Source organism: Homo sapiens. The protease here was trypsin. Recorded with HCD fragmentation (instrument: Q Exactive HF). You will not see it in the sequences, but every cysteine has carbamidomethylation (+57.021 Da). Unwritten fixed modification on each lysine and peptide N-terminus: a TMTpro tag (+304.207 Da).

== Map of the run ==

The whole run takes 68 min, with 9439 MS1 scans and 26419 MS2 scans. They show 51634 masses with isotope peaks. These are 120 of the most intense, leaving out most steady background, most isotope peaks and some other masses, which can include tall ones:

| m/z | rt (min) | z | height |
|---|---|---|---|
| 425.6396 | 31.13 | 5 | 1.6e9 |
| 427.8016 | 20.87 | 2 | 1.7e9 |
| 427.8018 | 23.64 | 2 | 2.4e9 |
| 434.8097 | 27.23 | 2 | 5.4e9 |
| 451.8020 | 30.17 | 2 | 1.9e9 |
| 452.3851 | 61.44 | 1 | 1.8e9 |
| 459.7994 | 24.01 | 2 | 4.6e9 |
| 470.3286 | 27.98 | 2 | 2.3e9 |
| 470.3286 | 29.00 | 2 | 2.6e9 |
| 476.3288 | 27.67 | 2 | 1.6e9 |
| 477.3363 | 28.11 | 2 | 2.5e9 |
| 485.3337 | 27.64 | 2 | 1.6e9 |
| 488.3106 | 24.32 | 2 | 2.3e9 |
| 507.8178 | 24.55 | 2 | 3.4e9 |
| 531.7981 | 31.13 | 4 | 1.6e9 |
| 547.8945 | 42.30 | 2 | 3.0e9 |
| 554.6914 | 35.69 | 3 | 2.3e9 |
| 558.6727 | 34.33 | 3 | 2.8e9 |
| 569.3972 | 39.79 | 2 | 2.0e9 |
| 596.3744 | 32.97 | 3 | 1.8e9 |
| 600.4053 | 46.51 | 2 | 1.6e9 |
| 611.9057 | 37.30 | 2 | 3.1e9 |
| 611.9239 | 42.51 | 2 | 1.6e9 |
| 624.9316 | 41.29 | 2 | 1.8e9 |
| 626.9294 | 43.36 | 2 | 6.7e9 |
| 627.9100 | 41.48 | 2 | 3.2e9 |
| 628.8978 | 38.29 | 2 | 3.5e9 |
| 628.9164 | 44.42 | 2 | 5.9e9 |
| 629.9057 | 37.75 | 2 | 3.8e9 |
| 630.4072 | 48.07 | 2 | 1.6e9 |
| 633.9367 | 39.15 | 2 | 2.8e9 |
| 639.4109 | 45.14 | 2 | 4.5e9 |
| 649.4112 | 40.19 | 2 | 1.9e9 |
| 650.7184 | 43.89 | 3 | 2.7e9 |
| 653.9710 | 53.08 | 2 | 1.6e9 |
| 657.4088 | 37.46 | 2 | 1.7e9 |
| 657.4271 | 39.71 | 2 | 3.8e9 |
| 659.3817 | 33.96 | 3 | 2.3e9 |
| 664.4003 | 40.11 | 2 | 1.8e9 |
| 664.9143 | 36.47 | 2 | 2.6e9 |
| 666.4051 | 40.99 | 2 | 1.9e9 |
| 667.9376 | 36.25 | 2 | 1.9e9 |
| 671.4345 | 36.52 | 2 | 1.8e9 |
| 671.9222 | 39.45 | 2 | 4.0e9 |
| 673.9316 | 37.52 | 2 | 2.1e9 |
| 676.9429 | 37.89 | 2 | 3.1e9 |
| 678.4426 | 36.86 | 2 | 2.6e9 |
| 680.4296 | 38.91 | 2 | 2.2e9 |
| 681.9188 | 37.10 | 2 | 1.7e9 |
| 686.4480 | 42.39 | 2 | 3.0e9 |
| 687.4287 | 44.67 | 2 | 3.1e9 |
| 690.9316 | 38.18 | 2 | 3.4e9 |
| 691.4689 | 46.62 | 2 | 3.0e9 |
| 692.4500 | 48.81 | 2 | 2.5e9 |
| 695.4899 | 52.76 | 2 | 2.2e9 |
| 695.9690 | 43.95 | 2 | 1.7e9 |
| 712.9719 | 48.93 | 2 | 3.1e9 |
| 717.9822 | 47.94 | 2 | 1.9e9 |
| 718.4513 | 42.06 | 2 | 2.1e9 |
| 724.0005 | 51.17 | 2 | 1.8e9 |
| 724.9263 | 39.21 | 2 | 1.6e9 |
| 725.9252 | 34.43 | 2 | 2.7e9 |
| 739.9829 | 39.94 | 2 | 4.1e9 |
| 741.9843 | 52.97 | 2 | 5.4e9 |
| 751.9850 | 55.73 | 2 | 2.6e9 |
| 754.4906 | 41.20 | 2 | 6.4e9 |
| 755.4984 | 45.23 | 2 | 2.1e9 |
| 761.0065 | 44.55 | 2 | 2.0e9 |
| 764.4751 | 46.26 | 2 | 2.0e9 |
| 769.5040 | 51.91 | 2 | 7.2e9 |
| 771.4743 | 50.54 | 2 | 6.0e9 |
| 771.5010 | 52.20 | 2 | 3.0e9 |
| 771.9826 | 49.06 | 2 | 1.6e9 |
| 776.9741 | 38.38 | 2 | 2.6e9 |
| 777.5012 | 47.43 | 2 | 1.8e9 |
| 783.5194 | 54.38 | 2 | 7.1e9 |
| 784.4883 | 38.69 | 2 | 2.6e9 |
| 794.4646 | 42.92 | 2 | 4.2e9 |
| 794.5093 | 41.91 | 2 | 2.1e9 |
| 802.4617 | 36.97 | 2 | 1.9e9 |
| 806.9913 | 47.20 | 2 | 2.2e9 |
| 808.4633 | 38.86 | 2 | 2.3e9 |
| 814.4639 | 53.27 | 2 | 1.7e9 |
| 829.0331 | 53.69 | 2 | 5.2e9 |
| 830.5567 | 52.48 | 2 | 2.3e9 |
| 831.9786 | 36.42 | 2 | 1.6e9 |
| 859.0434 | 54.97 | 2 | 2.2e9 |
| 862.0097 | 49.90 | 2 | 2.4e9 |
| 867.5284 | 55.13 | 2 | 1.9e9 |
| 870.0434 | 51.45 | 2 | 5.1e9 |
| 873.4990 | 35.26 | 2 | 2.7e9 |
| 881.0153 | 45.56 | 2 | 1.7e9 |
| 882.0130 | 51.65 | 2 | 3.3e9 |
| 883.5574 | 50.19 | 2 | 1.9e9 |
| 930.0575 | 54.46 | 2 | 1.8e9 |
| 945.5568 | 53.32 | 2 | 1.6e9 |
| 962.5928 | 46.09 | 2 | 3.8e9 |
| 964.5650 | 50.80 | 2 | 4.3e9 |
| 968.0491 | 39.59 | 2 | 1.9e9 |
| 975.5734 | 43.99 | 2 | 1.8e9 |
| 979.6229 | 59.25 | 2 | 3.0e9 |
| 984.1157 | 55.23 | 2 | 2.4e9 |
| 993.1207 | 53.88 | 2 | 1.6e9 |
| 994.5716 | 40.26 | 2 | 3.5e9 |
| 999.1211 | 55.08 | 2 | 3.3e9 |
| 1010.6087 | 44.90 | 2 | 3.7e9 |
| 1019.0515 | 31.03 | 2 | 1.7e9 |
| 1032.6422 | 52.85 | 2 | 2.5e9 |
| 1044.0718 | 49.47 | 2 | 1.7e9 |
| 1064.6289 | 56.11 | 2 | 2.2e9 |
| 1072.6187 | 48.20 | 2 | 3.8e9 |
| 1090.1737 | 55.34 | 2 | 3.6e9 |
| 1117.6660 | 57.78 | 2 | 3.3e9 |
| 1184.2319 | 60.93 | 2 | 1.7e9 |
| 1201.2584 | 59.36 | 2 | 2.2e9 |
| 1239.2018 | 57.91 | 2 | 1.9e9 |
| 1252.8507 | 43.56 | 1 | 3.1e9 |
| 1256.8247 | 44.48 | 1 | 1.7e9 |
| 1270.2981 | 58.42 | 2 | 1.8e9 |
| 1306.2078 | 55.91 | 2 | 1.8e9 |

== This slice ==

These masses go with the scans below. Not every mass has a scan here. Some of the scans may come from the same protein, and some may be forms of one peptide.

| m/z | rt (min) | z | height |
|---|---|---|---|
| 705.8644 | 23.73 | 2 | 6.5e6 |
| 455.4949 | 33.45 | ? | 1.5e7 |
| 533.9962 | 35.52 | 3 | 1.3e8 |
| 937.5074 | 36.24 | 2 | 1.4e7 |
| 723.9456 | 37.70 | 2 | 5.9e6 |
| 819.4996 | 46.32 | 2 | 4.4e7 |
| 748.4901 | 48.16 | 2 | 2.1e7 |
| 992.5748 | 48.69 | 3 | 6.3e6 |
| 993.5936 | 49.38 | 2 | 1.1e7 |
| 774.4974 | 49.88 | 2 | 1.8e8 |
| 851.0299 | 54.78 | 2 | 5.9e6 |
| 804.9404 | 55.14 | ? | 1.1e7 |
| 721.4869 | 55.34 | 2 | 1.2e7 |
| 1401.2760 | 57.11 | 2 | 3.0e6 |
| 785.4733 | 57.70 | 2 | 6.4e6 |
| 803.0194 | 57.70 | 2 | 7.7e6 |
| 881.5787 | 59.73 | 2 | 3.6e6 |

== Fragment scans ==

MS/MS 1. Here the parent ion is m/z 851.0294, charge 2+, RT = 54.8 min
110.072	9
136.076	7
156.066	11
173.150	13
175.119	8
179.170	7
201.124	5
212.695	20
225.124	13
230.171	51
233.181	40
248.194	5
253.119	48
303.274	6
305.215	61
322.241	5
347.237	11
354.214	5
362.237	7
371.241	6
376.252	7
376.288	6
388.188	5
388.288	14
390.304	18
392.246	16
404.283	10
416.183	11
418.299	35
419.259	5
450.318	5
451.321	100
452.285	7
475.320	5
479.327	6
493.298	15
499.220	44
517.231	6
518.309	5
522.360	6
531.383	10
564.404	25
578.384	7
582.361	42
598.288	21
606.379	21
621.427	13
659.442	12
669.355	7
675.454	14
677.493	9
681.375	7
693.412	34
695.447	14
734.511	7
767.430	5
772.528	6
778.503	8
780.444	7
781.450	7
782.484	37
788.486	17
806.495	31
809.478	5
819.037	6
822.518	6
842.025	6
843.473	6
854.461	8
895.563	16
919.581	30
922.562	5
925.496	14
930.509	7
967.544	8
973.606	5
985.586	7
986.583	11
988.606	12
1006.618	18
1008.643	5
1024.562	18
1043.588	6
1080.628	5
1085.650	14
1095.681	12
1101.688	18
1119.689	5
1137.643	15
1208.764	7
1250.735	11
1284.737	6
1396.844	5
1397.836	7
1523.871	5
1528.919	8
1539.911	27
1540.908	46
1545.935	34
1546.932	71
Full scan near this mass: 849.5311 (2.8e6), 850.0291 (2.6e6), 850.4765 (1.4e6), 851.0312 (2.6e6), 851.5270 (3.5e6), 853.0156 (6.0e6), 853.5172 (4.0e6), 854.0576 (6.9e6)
Top candidate: STLSLISIMK
Certainty: 99%
From: Probable tRNA (uracil-O(2)-)-methyltransferase (TRMT44, Q8IYL2)
Assignments:
ion	m/z
y1	451.321
y2	582.361
y3	695.447
y4	782.484
y5	895.563
y6	1008.643
y7	1095.681
y8	1208.764
b1	392.246
b2	493.298
b3	606.379
b4	693.412
b5	806.495
b6	919.581
b7	1006.618
b8	1119.689
b9	1250.735
b5-H2O	788.486
b7-H2O	988.606
b8-H2O	1101.688
a3	578.384
a5	778.503
precursor-H2O^2	842.025
cleaved tag	305.215

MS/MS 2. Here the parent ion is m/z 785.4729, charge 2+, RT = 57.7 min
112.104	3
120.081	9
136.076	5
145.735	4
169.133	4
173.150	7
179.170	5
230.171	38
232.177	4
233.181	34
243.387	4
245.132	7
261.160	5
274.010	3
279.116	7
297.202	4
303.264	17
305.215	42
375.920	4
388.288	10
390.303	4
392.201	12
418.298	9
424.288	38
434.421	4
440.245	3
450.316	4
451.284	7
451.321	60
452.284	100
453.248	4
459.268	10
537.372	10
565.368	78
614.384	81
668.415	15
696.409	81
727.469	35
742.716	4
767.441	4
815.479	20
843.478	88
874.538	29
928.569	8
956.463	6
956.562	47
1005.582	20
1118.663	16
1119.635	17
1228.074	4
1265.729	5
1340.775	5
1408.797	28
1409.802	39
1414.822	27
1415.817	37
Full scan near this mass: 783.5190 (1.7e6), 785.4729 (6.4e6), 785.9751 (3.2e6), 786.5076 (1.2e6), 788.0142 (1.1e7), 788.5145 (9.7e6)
Top candidate: FLMFIYK
Certainty: 99%
From: DENN domain-containing protein 4C (DENND4C, Q5VZ89)
Assignments:
ion	m/z
y1	451.321
y2	614.384
y3	727.469
y4	874.538
y5	1005.582
y6	1118.663
b1	452.284
b2	565.368
b3	696.409
b4	843.478
b5	956.562
b6	1119.635
a1	424.288
a2	537.372
a3	668.415
a4	815.479
a5	928.569
internal LM	245.132
internal FI	261.160
internal MF	279.116
internal LMF	392.201
immonium F	120.081
immonium Y	136.076
cleaved tag	305.215

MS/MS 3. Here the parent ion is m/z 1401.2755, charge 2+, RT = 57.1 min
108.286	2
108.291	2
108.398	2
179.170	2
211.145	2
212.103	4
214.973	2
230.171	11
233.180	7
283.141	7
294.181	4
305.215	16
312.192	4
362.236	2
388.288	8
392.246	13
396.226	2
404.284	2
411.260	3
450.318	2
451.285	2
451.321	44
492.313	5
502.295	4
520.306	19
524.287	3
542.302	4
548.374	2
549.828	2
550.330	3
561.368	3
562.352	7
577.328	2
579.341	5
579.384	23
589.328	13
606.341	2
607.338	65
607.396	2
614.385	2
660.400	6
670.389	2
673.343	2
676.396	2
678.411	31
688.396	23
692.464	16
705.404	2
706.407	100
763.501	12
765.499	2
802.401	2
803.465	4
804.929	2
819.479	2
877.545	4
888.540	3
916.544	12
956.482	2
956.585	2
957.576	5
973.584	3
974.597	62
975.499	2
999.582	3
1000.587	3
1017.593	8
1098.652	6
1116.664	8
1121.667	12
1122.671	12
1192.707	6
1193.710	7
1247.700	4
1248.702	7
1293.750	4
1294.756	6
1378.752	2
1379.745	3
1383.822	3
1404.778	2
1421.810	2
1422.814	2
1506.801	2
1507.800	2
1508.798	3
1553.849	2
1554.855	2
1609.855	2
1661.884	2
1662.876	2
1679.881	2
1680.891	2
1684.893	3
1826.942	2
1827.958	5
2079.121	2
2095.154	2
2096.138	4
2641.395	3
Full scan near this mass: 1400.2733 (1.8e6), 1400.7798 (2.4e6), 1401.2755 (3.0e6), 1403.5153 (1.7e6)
Top candidate: SQSVPLTVMMQ(deam)TAFPNALQK with an M+1 precursor
Certainty: 90%
From: DNA-binding protein RFX7 (RFX7, Q2KHR2)
Assignments:
ion	m/z
y1	451.321
y2	579.384
y3	692.464
y4	763.501
y5	877.545
y6	974.597
y7	1121.667
y8	1192.707
y9	1293.750
y10	1422.814
y11	1553.849
y12	1684.893
y16	2095.154
b1	392.246
b2	520.306
b3	607.338
b4	706.407
b5	803.465
b6	916.544
b7	1017.593
b8	1116.664
b9	1247.700
b10	1378.752
b11	1507.800
b13	1679.881
b14	1826.942
y2-H2O	561.368
y2-NH3	562.352
y6-NH3	957.576
y10-H2O	1404.778
b2-H2O	502.295
b3-H2O	589.328
b4-H2O	688.396
b7-H2O	999.582
b8-H2O	1098.652
a2	492.313
a3	579.341
a4	678.411
internal PL	211.145
internal PN	212.103
internal PNA	283.141
internal PLT-H2O	294.181
internal PLT	312.192
internal PNAL	396.226
internal VPLT	411.260
internal PNALQ	524.287
internal PLTVM	542.302
internal PLTVMM	673.343
cleaved tag	305.215
b7-H2O isotope	1000.587
y7 isotope	1122.671
y8 isotope	1193.710
b9 isotope	1248.702
y9 isotope	1294.756
b10 isotope	1379.745
b11 isotope	1508.798
y11 isotope	1554.855
b13 isotope	1680.891
b14 isotope	1827.958

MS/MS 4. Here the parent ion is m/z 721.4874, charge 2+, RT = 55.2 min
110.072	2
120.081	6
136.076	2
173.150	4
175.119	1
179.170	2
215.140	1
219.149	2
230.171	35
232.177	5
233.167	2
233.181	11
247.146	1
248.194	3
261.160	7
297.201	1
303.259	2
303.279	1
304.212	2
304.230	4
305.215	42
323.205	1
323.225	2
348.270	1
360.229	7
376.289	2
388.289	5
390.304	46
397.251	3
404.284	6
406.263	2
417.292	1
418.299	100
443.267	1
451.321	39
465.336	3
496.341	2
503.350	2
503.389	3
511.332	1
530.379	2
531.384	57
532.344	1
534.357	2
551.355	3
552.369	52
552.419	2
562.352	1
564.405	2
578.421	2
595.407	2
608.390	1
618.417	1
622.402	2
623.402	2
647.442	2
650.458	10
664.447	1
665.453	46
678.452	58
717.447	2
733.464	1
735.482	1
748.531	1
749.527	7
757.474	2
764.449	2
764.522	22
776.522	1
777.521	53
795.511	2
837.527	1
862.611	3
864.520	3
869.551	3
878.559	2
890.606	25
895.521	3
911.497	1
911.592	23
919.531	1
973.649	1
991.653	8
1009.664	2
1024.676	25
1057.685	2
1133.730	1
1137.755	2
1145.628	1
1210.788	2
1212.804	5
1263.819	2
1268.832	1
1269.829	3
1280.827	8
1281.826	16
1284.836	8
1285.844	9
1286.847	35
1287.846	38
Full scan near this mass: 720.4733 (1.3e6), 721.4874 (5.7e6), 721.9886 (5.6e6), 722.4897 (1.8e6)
Top candidate: ILFVITK
Certainty: 85%
Could also be: LIFVLTK (15%)
The I/L forms fit the peaks equally well.
From: Transportin-1 (TNPO1, Q92973) (or a close relative)
Assignments (best match):
ion	m/z
y1	451.321
y2	552.369
y3	665.453
y4	764.522
y5	911.592
y6	1024.676
b1	418.299
b2	531.384
b3	678.452
b4	777.521
b5	890.606
b6	991.653
y2-H2O	534.357
y3-H2O	647.442
b6-H2O	973.649
a1	390.304
a2	503.389
a3	650.458
a4	749.527
a5	862.611
internal IT	215.140
internal FV-CO	219.149
internal LF-CO	233.167
internal FV	247.146
internal LF	261.160
internal LFV	360.229
immonium F	120.081
cleaved tag	305.215

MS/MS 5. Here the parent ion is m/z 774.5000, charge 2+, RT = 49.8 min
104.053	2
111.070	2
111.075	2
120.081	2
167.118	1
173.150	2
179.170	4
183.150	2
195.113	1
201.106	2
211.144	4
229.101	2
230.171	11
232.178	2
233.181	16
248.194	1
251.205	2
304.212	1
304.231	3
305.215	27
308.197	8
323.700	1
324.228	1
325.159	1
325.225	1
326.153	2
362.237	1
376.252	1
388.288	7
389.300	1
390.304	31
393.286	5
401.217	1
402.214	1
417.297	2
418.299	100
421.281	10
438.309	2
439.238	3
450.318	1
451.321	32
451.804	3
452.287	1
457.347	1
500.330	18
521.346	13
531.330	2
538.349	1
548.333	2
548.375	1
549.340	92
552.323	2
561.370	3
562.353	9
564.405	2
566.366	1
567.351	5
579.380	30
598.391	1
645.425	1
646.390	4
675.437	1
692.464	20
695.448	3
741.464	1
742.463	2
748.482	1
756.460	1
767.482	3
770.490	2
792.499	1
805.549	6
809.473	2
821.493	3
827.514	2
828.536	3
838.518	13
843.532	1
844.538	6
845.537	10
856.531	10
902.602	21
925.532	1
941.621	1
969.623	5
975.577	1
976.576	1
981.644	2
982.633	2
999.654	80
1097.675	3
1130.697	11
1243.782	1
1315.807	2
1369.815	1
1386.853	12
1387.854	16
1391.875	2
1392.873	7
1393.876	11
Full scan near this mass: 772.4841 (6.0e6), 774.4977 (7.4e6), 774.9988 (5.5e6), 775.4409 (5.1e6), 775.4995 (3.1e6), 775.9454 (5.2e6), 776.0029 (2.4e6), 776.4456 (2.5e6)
Top candidate: LMPPLIQK
Certainty: 99%
From: Transportin-1 (TNPO1, Q92973) (or a close relative)
Assignments:
ion	m/z
y1	451.321
y2	579.380
y3	692.464
y4	805.549
y5	902.602
y5^2	451.804
y6	999.654
y6^2	500.330
y7	1130.697
b1	418.299
b2	549.340
b3	646.390
b5	856.531
b6	969.623
b7	1097.675
y2-H2O	561.370
y2-NH3	562.353
y3-NH3	675.437
y6-NH3	982.633
b2-H2O	531.330
b5-H2O	838.518
a1	390.304
a2	521.346
a5	828.536
a6	941.621
internal PP-CO	167.118
internal PL-CO	183.150
internal PP	195.113
internal MP-CO	201.106
internal PL	211.144
internal MP	229.101
internal PPL	308.197
internal PLI	324.228
internal MPP	326.153
internal PPLI	421.281
internal MPPL	439.238
internal PLIQ	452.287
immonium M	104.053
cleaved tag	305.215

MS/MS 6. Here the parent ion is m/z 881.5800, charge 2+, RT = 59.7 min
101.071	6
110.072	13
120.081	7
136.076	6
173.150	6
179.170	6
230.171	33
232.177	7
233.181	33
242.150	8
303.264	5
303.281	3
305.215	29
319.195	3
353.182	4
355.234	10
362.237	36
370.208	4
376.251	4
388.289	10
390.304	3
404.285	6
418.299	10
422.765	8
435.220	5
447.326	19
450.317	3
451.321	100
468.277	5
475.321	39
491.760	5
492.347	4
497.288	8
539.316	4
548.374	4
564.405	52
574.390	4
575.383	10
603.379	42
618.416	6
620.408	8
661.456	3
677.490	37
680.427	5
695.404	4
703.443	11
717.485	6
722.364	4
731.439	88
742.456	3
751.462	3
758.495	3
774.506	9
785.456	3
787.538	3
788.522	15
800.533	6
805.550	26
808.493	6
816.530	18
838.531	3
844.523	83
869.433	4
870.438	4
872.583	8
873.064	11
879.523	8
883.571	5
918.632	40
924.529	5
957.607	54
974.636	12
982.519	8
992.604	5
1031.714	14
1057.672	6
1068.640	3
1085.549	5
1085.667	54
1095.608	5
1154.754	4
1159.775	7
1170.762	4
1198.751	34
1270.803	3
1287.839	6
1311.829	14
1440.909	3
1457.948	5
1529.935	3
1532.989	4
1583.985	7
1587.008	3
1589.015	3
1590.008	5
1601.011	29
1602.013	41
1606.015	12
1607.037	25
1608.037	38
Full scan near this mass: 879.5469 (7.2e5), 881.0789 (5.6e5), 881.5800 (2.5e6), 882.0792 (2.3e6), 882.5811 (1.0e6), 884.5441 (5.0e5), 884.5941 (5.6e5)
Top candidate: GLQQILQLLK
Certainty: 99%
From: Transportin-1 (TNPO1, Q92973)
Assignments:
ion	m/z
y1	451.321
y2	564.405
y3	677.490
y4	805.550
y5	918.632
y6	1031.714
y7	1159.775
y8	1287.839
b1	362.237
b2	475.321
b3	603.379
b4	731.439
b5	844.523
b6	957.607
b7	1085.667
b8	1198.751
b9	1311.829
y4-H2O	787.538
y4-NH3	788.522
y8-NH3	1270.803
b7-NH3	1068.640
a2	447.326
a3	575.383
a4	703.443
a5	816.530
a7	1057.672
a8	1170.762
precursor-NH3^2	873.064
internal LQ	242.150
internal QIL	355.234
internal LQQ	370.208
immonium Q	101.071
cleaved tag	305.215

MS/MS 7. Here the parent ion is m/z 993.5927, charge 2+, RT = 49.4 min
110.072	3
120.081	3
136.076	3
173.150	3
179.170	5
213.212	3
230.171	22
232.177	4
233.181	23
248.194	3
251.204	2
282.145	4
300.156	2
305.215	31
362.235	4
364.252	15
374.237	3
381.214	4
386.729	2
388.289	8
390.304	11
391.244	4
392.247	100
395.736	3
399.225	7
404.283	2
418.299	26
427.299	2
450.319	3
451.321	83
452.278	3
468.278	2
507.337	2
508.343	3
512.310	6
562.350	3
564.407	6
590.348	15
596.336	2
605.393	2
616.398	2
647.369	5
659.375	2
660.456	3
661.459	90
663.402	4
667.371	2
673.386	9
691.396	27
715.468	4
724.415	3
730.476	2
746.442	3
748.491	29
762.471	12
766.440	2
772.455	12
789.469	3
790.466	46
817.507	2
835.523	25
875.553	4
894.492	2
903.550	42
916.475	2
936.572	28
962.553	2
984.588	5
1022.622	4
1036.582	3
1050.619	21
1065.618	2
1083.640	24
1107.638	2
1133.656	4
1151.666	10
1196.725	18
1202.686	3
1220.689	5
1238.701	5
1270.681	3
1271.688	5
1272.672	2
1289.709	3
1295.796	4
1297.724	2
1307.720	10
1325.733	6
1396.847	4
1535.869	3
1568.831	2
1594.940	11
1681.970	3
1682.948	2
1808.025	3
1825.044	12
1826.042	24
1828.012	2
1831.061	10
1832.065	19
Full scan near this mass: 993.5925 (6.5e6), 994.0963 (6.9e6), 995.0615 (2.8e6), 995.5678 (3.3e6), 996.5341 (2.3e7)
Top candidate: SPTTVLFTSSPIK
Certainty: 99%
From: DNA-binding protein RFX7 (RFX7, Q2KHR2)
Assignments:
ion	m/z
y1	451.321
y2	564.407
y3	661.459
y4	748.491
y5	835.523
y6	936.572
y7	1083.640
y8	1196.725
y9	1295.796
y10	1396.847
y12	1594.940
b1	392.247
b3	590.348
b4	691.396
b5	790.466
b6	903.550
b7	1050.619
b8	1151.666
b9	1238.701
b10	1325.733
b12	1535.869
y4-H2O	730.476
y5-H2O	817.507
y12-NH3^2	789.469
b4-H2O	673.386
b5-H2O	772.455
b8-H2O	1133.656
b9-H2O	1220.689
b10-H2O	1307.720
a1	364.252
a3	562.350
a4	663.402
a5	762.471
a6	875.553
a7	1022.622
precursor-H2O^2	984.588
internal PTT-H2O	282.145
internal PTT	300.156
internal PTTV	399.225
internal PTTVL	512.310
internal PTTVLF	659.375
immonium F	120.081
cleaved tag	305.215

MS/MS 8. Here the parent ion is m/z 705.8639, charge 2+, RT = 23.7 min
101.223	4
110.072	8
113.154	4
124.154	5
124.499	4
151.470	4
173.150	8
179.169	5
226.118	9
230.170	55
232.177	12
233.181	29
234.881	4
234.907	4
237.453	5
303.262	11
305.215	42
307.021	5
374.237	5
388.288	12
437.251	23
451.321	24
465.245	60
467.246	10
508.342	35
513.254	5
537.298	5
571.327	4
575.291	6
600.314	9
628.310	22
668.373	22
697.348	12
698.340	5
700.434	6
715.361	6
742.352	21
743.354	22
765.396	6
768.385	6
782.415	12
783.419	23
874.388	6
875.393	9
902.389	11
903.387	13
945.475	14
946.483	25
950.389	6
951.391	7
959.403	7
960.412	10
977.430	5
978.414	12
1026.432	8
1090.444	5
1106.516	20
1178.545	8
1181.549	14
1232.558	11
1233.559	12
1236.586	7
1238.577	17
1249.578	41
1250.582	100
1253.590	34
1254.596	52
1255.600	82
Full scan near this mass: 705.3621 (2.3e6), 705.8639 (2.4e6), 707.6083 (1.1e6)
Top candidate: CGGYCGK with an M+1 precursor
Certainty: 90%
From: A disintegrin and metalloproteinase with thrombospondin motifs 20 (ADAMTS20, P59510) (or a close relative)
Assignments:
ion	m/z
y1	451.321
y2	508.342
y3	668.373
y6	945.475
b1	465.245
b4	742.352
b5	902.389
b6	959.403
a1	437.251
a5	874.388
cleaved tag	305.215
b4 isotope	743.354
a5 isotope	875.393
b5 isotope	903.387
y6 isotope	946.483
b6 isotope	960.412

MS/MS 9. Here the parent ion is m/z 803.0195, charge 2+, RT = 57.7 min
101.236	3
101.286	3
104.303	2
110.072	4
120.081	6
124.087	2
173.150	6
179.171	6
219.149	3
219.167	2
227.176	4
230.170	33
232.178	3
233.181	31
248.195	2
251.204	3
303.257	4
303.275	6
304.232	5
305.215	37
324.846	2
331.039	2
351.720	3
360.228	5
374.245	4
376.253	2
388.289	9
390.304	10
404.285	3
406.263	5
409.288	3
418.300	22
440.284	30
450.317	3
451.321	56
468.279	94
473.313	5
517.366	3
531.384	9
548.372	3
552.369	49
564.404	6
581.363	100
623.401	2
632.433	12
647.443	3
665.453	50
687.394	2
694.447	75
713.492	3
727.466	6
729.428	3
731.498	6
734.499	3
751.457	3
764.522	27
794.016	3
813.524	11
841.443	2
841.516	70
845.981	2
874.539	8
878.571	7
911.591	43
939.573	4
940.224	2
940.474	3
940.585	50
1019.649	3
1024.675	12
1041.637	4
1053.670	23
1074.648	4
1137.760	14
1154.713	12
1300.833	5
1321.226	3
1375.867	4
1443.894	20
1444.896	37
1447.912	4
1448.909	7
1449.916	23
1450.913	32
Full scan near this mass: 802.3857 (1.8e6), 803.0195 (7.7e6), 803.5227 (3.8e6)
Top candidate: YLIFVLTK
Certainty: 99%
From: Transportin-1 (TNPO1, Q92973)
Assignments:
ion	m/z
y1	451.321
y2	552.369
y3	665.453
y4	764.522
y5	911.591
y6	1024.675
y7	1137.760
b1	468.279
b2	581.363
b3	694.447
b4	841.516
b5	940.585
b6	1053.670
b7	1154.713
y3-H2O	647.443
a1	440.284
a4	813.524
precursor-H2O^2	794.016
internal LI	227.176
internal IFV	360.228
internal LIF	374.245
internal LIFV	473.313
immonium F	120.081
cleaved tag	305.215

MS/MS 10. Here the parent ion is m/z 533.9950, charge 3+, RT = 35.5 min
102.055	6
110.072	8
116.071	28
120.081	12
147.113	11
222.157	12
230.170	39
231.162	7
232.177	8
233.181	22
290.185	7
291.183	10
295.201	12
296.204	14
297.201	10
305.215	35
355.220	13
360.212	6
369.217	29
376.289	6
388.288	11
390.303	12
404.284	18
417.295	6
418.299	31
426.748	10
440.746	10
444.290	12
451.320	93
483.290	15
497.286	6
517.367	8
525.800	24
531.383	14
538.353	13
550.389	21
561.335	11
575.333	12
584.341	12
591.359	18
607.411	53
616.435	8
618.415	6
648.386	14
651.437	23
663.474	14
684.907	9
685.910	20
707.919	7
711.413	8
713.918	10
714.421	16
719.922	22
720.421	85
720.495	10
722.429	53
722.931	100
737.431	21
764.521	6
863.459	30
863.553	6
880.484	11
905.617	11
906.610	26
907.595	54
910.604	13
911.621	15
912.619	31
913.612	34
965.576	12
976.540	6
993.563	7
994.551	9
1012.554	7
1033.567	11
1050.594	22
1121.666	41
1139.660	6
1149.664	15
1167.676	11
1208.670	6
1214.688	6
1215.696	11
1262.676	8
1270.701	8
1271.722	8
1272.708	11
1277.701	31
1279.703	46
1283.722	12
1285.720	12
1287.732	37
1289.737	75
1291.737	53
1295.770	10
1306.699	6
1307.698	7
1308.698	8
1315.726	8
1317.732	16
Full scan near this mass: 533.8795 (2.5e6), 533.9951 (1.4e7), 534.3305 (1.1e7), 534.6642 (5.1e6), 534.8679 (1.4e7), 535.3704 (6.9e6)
Top candidate: RFEE(me)LGVK
Certainty: 90%
From: Lactoylglutathione lyase (GLO1, Q04760)
Assignments:
ion	m/z
y1	451.320
y2	550.389
y3	607.411
y4	720.495
y5	863.553
y7	1139.660
b1^2	231.162
b3	737.431
b3^2	369.217
b4	880.484
b4^2	440.746
b5	993.563
b5^2	497.286
b6	1050.594
b6^2	525.800
b7	1149.664
b7^2	575.333
y7-H2O^2	561.335
b2-NH3	591.359
b3-H2O^2	360.212
b4-NH3	863.459
b5-NH3	976.540
b6-NH3	1033.567
a5	965.576
a7	1121.666
immonium E	102.055
immonium F	120.081
cleaved tag	305.215

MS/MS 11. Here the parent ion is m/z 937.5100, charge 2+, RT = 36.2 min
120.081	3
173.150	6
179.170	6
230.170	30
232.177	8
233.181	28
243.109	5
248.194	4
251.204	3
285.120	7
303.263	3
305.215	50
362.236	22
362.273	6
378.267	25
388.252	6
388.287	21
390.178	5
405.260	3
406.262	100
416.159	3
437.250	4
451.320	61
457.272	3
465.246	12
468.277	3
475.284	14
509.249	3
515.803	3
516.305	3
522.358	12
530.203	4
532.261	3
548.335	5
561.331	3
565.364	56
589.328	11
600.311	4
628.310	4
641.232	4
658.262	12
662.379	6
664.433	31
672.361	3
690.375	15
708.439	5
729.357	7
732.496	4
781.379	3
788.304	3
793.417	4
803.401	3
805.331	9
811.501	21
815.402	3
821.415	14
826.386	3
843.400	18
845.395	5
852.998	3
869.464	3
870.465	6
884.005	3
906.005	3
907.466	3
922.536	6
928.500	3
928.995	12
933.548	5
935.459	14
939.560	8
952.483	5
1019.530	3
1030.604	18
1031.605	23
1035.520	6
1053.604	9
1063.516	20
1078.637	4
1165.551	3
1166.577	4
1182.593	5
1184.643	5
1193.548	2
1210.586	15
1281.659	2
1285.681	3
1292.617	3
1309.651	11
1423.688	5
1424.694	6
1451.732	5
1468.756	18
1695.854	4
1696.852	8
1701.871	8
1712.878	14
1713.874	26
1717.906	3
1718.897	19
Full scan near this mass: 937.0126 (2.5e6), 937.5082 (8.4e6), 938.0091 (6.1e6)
Top candidate: CYTNPPQWAK with an M+1 precursor
Certainty: 90%
From: DENN domain-containing protein 4C (DENND4C, Q5VZ89)
Assignments:
ion	m/z
y1	451.320
y2	522.358
y3	708.439
y5	933.548
y6	1030.604
y6^2	515.803
b1	465.246
b2	628.310
b3	729.357
b4	843.400
a1	437.250
a2	600.311
a4	815.402
cleaved tag	305.215
y6^2 isotope	516.305
y6 isotope	1031.605

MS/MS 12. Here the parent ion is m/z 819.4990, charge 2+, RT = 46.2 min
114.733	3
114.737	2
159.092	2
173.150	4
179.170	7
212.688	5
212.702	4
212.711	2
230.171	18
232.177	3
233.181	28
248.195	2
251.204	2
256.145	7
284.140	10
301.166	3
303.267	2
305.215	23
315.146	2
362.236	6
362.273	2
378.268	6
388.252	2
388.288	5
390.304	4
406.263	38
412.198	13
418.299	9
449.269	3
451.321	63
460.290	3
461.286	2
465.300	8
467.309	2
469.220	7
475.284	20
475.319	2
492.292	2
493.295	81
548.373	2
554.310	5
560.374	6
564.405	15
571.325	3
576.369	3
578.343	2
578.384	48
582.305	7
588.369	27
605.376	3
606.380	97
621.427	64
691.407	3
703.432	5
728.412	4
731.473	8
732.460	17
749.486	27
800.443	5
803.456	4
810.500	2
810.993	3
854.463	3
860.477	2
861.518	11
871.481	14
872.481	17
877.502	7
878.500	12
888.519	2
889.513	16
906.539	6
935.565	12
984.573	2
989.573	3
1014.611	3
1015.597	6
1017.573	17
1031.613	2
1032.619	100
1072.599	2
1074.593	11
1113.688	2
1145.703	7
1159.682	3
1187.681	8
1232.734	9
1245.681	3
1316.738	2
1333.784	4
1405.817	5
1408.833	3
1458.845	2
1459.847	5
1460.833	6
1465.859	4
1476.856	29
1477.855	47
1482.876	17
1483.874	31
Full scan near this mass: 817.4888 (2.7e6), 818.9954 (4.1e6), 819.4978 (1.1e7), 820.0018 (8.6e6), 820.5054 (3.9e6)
Top candidate: TSLPWQGLK
Certainty: 99%
From: Casein kinase I isoform alpha (CSNK1A1, P48729)
Assignments:
ion	m/z
y1	451.321
y2	564.405
y3	621.427
y4	749.486
y5	935.565
y6	1032.619
y7	1145.703
y8	1232.734
b1	406.263
b2	493.295
b3	606.380
b4	703.432
b5	889.513
b6	1017.573
b7	1074.593
b8	1187.681
y4-H2O	731.473
y4-NH3	732.460
y6-NH3	1015.597
b2-H2O	475.284
b3-H2O	588.369
a1	378.268
a2	465.300
a3	578.384
a5	861.518
a6	989.573
a8	1159.682
precursor-H2O^2	810.500
precursor-NH3^2	810.993
internal PW-CO	256.145
internal PW	284.140
internal WQ	315.146
internal PWQ	412.198
internal PWQG	469.220
internal PWQGL	582.305
immonium W	159.092
cleaved tag	305.215

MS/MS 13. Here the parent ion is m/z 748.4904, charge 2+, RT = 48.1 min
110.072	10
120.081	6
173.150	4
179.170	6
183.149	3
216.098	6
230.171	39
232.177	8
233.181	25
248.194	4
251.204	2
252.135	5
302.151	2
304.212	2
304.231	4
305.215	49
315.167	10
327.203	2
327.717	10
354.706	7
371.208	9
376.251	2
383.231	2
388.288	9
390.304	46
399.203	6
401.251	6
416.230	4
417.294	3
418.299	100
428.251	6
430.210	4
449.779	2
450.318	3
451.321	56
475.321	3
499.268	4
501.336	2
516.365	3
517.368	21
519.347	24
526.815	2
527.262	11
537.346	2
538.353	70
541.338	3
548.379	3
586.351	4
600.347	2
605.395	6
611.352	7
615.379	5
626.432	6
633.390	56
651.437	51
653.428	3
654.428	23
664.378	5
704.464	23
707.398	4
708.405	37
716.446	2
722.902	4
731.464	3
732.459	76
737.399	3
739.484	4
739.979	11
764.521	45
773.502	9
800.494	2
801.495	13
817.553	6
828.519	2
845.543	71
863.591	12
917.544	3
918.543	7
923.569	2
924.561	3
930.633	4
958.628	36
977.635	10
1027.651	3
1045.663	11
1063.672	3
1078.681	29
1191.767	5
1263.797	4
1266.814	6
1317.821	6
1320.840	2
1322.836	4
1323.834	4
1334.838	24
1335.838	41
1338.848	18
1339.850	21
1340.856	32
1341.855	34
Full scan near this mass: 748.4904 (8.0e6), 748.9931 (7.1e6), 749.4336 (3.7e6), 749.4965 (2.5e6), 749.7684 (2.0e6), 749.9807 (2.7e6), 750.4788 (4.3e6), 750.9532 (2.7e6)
Top candidate: ITNVLLSK
Certainty: 99%
From: DNA-binding protein RFX7 (RFX7, Q2KHR2)
Assignments:
ion	m/z
y1	451.321
y2	538.353
y3	651.437
y4	764.521
y5	863.591
y6	977.635
y7	1078.681
b1	418.299
b2	519.347
b3	633.390
b4	732.459
b5	845.543
b6	958.628
b7	1045.663
b2-H2O	501.336
b3-H2O	615.379
b5-NH3	828.519
b7-H2O	1027.651
a1	390.304
a3	605.395
a4	704.464
a5	817.553
a6	930.633
precursor-H2O^2	739.484
precursor-NH3^2	739.979
internal TN	216.098
internal TNV	315.167
internal NVL	327.203
internal TNVL	428.251
cleaved tag	305.215

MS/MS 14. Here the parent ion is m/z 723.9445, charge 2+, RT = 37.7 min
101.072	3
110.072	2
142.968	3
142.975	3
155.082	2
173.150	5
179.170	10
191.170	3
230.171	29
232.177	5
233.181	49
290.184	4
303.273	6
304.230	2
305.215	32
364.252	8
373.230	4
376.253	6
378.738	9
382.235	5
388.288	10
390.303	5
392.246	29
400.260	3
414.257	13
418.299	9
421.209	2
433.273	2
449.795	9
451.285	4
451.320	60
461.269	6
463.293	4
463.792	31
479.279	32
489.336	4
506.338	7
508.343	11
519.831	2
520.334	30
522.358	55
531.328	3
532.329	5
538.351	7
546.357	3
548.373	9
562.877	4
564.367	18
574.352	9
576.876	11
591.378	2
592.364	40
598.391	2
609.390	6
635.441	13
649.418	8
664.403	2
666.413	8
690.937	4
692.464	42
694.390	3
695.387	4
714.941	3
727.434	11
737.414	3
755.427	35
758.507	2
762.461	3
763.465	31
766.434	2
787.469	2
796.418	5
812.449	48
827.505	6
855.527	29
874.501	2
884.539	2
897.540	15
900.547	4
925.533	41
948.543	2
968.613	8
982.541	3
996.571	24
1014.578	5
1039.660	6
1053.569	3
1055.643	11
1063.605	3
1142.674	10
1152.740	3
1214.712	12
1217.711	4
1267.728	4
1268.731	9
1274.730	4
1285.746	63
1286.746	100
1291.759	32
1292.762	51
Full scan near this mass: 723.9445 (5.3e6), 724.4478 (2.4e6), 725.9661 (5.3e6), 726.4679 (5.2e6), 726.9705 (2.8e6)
Top candidate: SSLYGIAK
Certainty: 99%
From: DENN domain-containing protein 4C (DENND4C, Q5VZ89)
Assignments:
ion	m/z
y1	451.320
y2	522.358
y3	635.441
y4	692.464
y5	855.527
y6	968.613
y7	1055.643
b1	392.246
b2	479.279
b3	592.364
b4	755.427
b5	812.449
b6	925.533
b7	996.571
b2-H2O	461.269
b3-H2O	574.352
b4-H2O	737.414
a1	364.252
a2	451.285
a3	564.367
a4	727.434
a6	897.540
precursor-H2O^2	714.941
internal SLYG	421.209
cleaved tag	305.215

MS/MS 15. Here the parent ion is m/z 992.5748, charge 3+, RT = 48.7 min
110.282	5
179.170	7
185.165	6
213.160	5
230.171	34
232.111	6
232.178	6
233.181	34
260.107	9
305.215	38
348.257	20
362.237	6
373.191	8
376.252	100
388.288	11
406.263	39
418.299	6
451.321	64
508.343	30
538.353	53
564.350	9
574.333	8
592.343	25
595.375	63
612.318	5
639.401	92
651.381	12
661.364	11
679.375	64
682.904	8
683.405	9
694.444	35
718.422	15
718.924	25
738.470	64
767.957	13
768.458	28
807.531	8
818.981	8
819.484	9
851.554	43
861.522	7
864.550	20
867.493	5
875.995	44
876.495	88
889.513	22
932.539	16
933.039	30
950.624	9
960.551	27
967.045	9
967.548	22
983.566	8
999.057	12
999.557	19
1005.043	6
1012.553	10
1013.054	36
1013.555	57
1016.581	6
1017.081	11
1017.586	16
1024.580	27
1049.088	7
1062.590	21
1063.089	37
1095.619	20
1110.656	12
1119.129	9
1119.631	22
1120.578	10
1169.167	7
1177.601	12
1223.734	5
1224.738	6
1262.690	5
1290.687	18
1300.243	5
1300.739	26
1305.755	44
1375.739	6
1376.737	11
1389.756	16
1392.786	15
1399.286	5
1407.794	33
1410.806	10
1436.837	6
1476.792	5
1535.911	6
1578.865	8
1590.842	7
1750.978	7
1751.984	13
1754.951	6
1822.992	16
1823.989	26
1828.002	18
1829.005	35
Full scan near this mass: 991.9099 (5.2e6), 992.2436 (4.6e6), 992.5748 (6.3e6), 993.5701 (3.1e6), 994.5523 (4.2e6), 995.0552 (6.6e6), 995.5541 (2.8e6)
Top candidate: APPVRPQNSLAVTDICVIVTSK with an M+2 precursor
Certainty: 85%
Could also be: APPVRPQN(deam)SLAVTDICVIVTSK with an M+1 precursor (10%)
Deamidation and a 13C precursor both add about 1 Da.
From: DENN domain-containing protein 4C (DENND4C, Q5VZ89)
Assignments (best match):
ion	m/z
y1	451.321
y2	538.353
y3	639.401
y4	738.470
y5	851.554
y6	950.624
y7	1110.656
y8	1223.734
b1	376.252
b10^2	682.904
b11^2	718.422
b12^2	767.957
b14	1750.978
b14^2	875.995
b15^2	932.539
b16^2	1012.553
b8-NH3^2	574.333
a1	348.257
internal ICV	373.191
cleaved tag	305.215
b10^2 isotope	683.405
b11^2 isotope	718.924
b12^2 isotope	768.458
b14^2 isotope	876.495
b15^2 isotope	933.039
b16^2 isotope	1013.054
b16^2 2nd isotope	1013.555
y8 isotope	1224.738
b14 isotope	1751.984

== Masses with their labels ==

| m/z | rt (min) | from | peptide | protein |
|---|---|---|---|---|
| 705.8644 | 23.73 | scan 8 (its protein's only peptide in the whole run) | CGGYCGK with an M+1 precursor | ADAMTS20 (or a close relative) (rests on one peptide) |
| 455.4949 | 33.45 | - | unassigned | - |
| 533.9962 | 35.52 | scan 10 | RFEE(me)LGVK | GLO1 |
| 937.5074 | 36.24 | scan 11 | CYTNPPQWAK with an M+1 precursor | DENND4C |
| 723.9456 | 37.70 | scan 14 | SSLYGIAK | DENND4C |
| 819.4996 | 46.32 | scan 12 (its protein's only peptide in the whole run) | TSLPWQGLK | CSNK1A1 (rests on one peptide) |
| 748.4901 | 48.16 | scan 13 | ITNVLLSK | RFX7 |
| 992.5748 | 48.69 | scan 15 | APPVRPQNSLAVTDICVIVTSK with an M+2 precursor | DENND4C |
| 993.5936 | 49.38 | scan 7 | SPTTVLFTSSPIK | RFX7 |
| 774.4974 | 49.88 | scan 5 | LMPPLIQK | TNPO1 (or a close relative) |
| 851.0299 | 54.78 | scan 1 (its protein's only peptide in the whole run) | STLSLISIMK | TRMT44 (rests on one peptide) |
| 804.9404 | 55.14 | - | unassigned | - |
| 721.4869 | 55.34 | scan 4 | ILFVITK | TNPO1 (or a close relative) |
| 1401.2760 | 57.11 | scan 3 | SQSVPLTVMMQ(deam)TAFPNALQK with an M+1 precursor | RFX7 |
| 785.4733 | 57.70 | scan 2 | FLMFIYK | DENND4C |
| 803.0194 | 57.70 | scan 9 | YLIFVLTK | TNPO1 |
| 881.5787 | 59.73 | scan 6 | GLQQILQLLK | TNPO1 |

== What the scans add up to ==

- Scans 2, 11, 14 and 15: 4 peptides of DENN domain-containing protein 4C (DENND4C, Q5VZ89). These scans cover residues 146-167, 328-334, 763-772 and 1183-1190 of its 1909 residues.
- Scans 3, 7 and 13: 3 peptides of DNA-binding protein RFX7 (RFX7, Q2KHR2). These scans cover residues 446-458, 1223-1242 and 1249-1256 of its 1460 residues.
- Scans 4, 5, 6 and 9: 4 peptides of Transportin-1 (TNPO1, Q92973). These scans cover residues 19-28, 57-64 and 573-580 of its 898 residues. 2 of the peptides could also come from a close relative.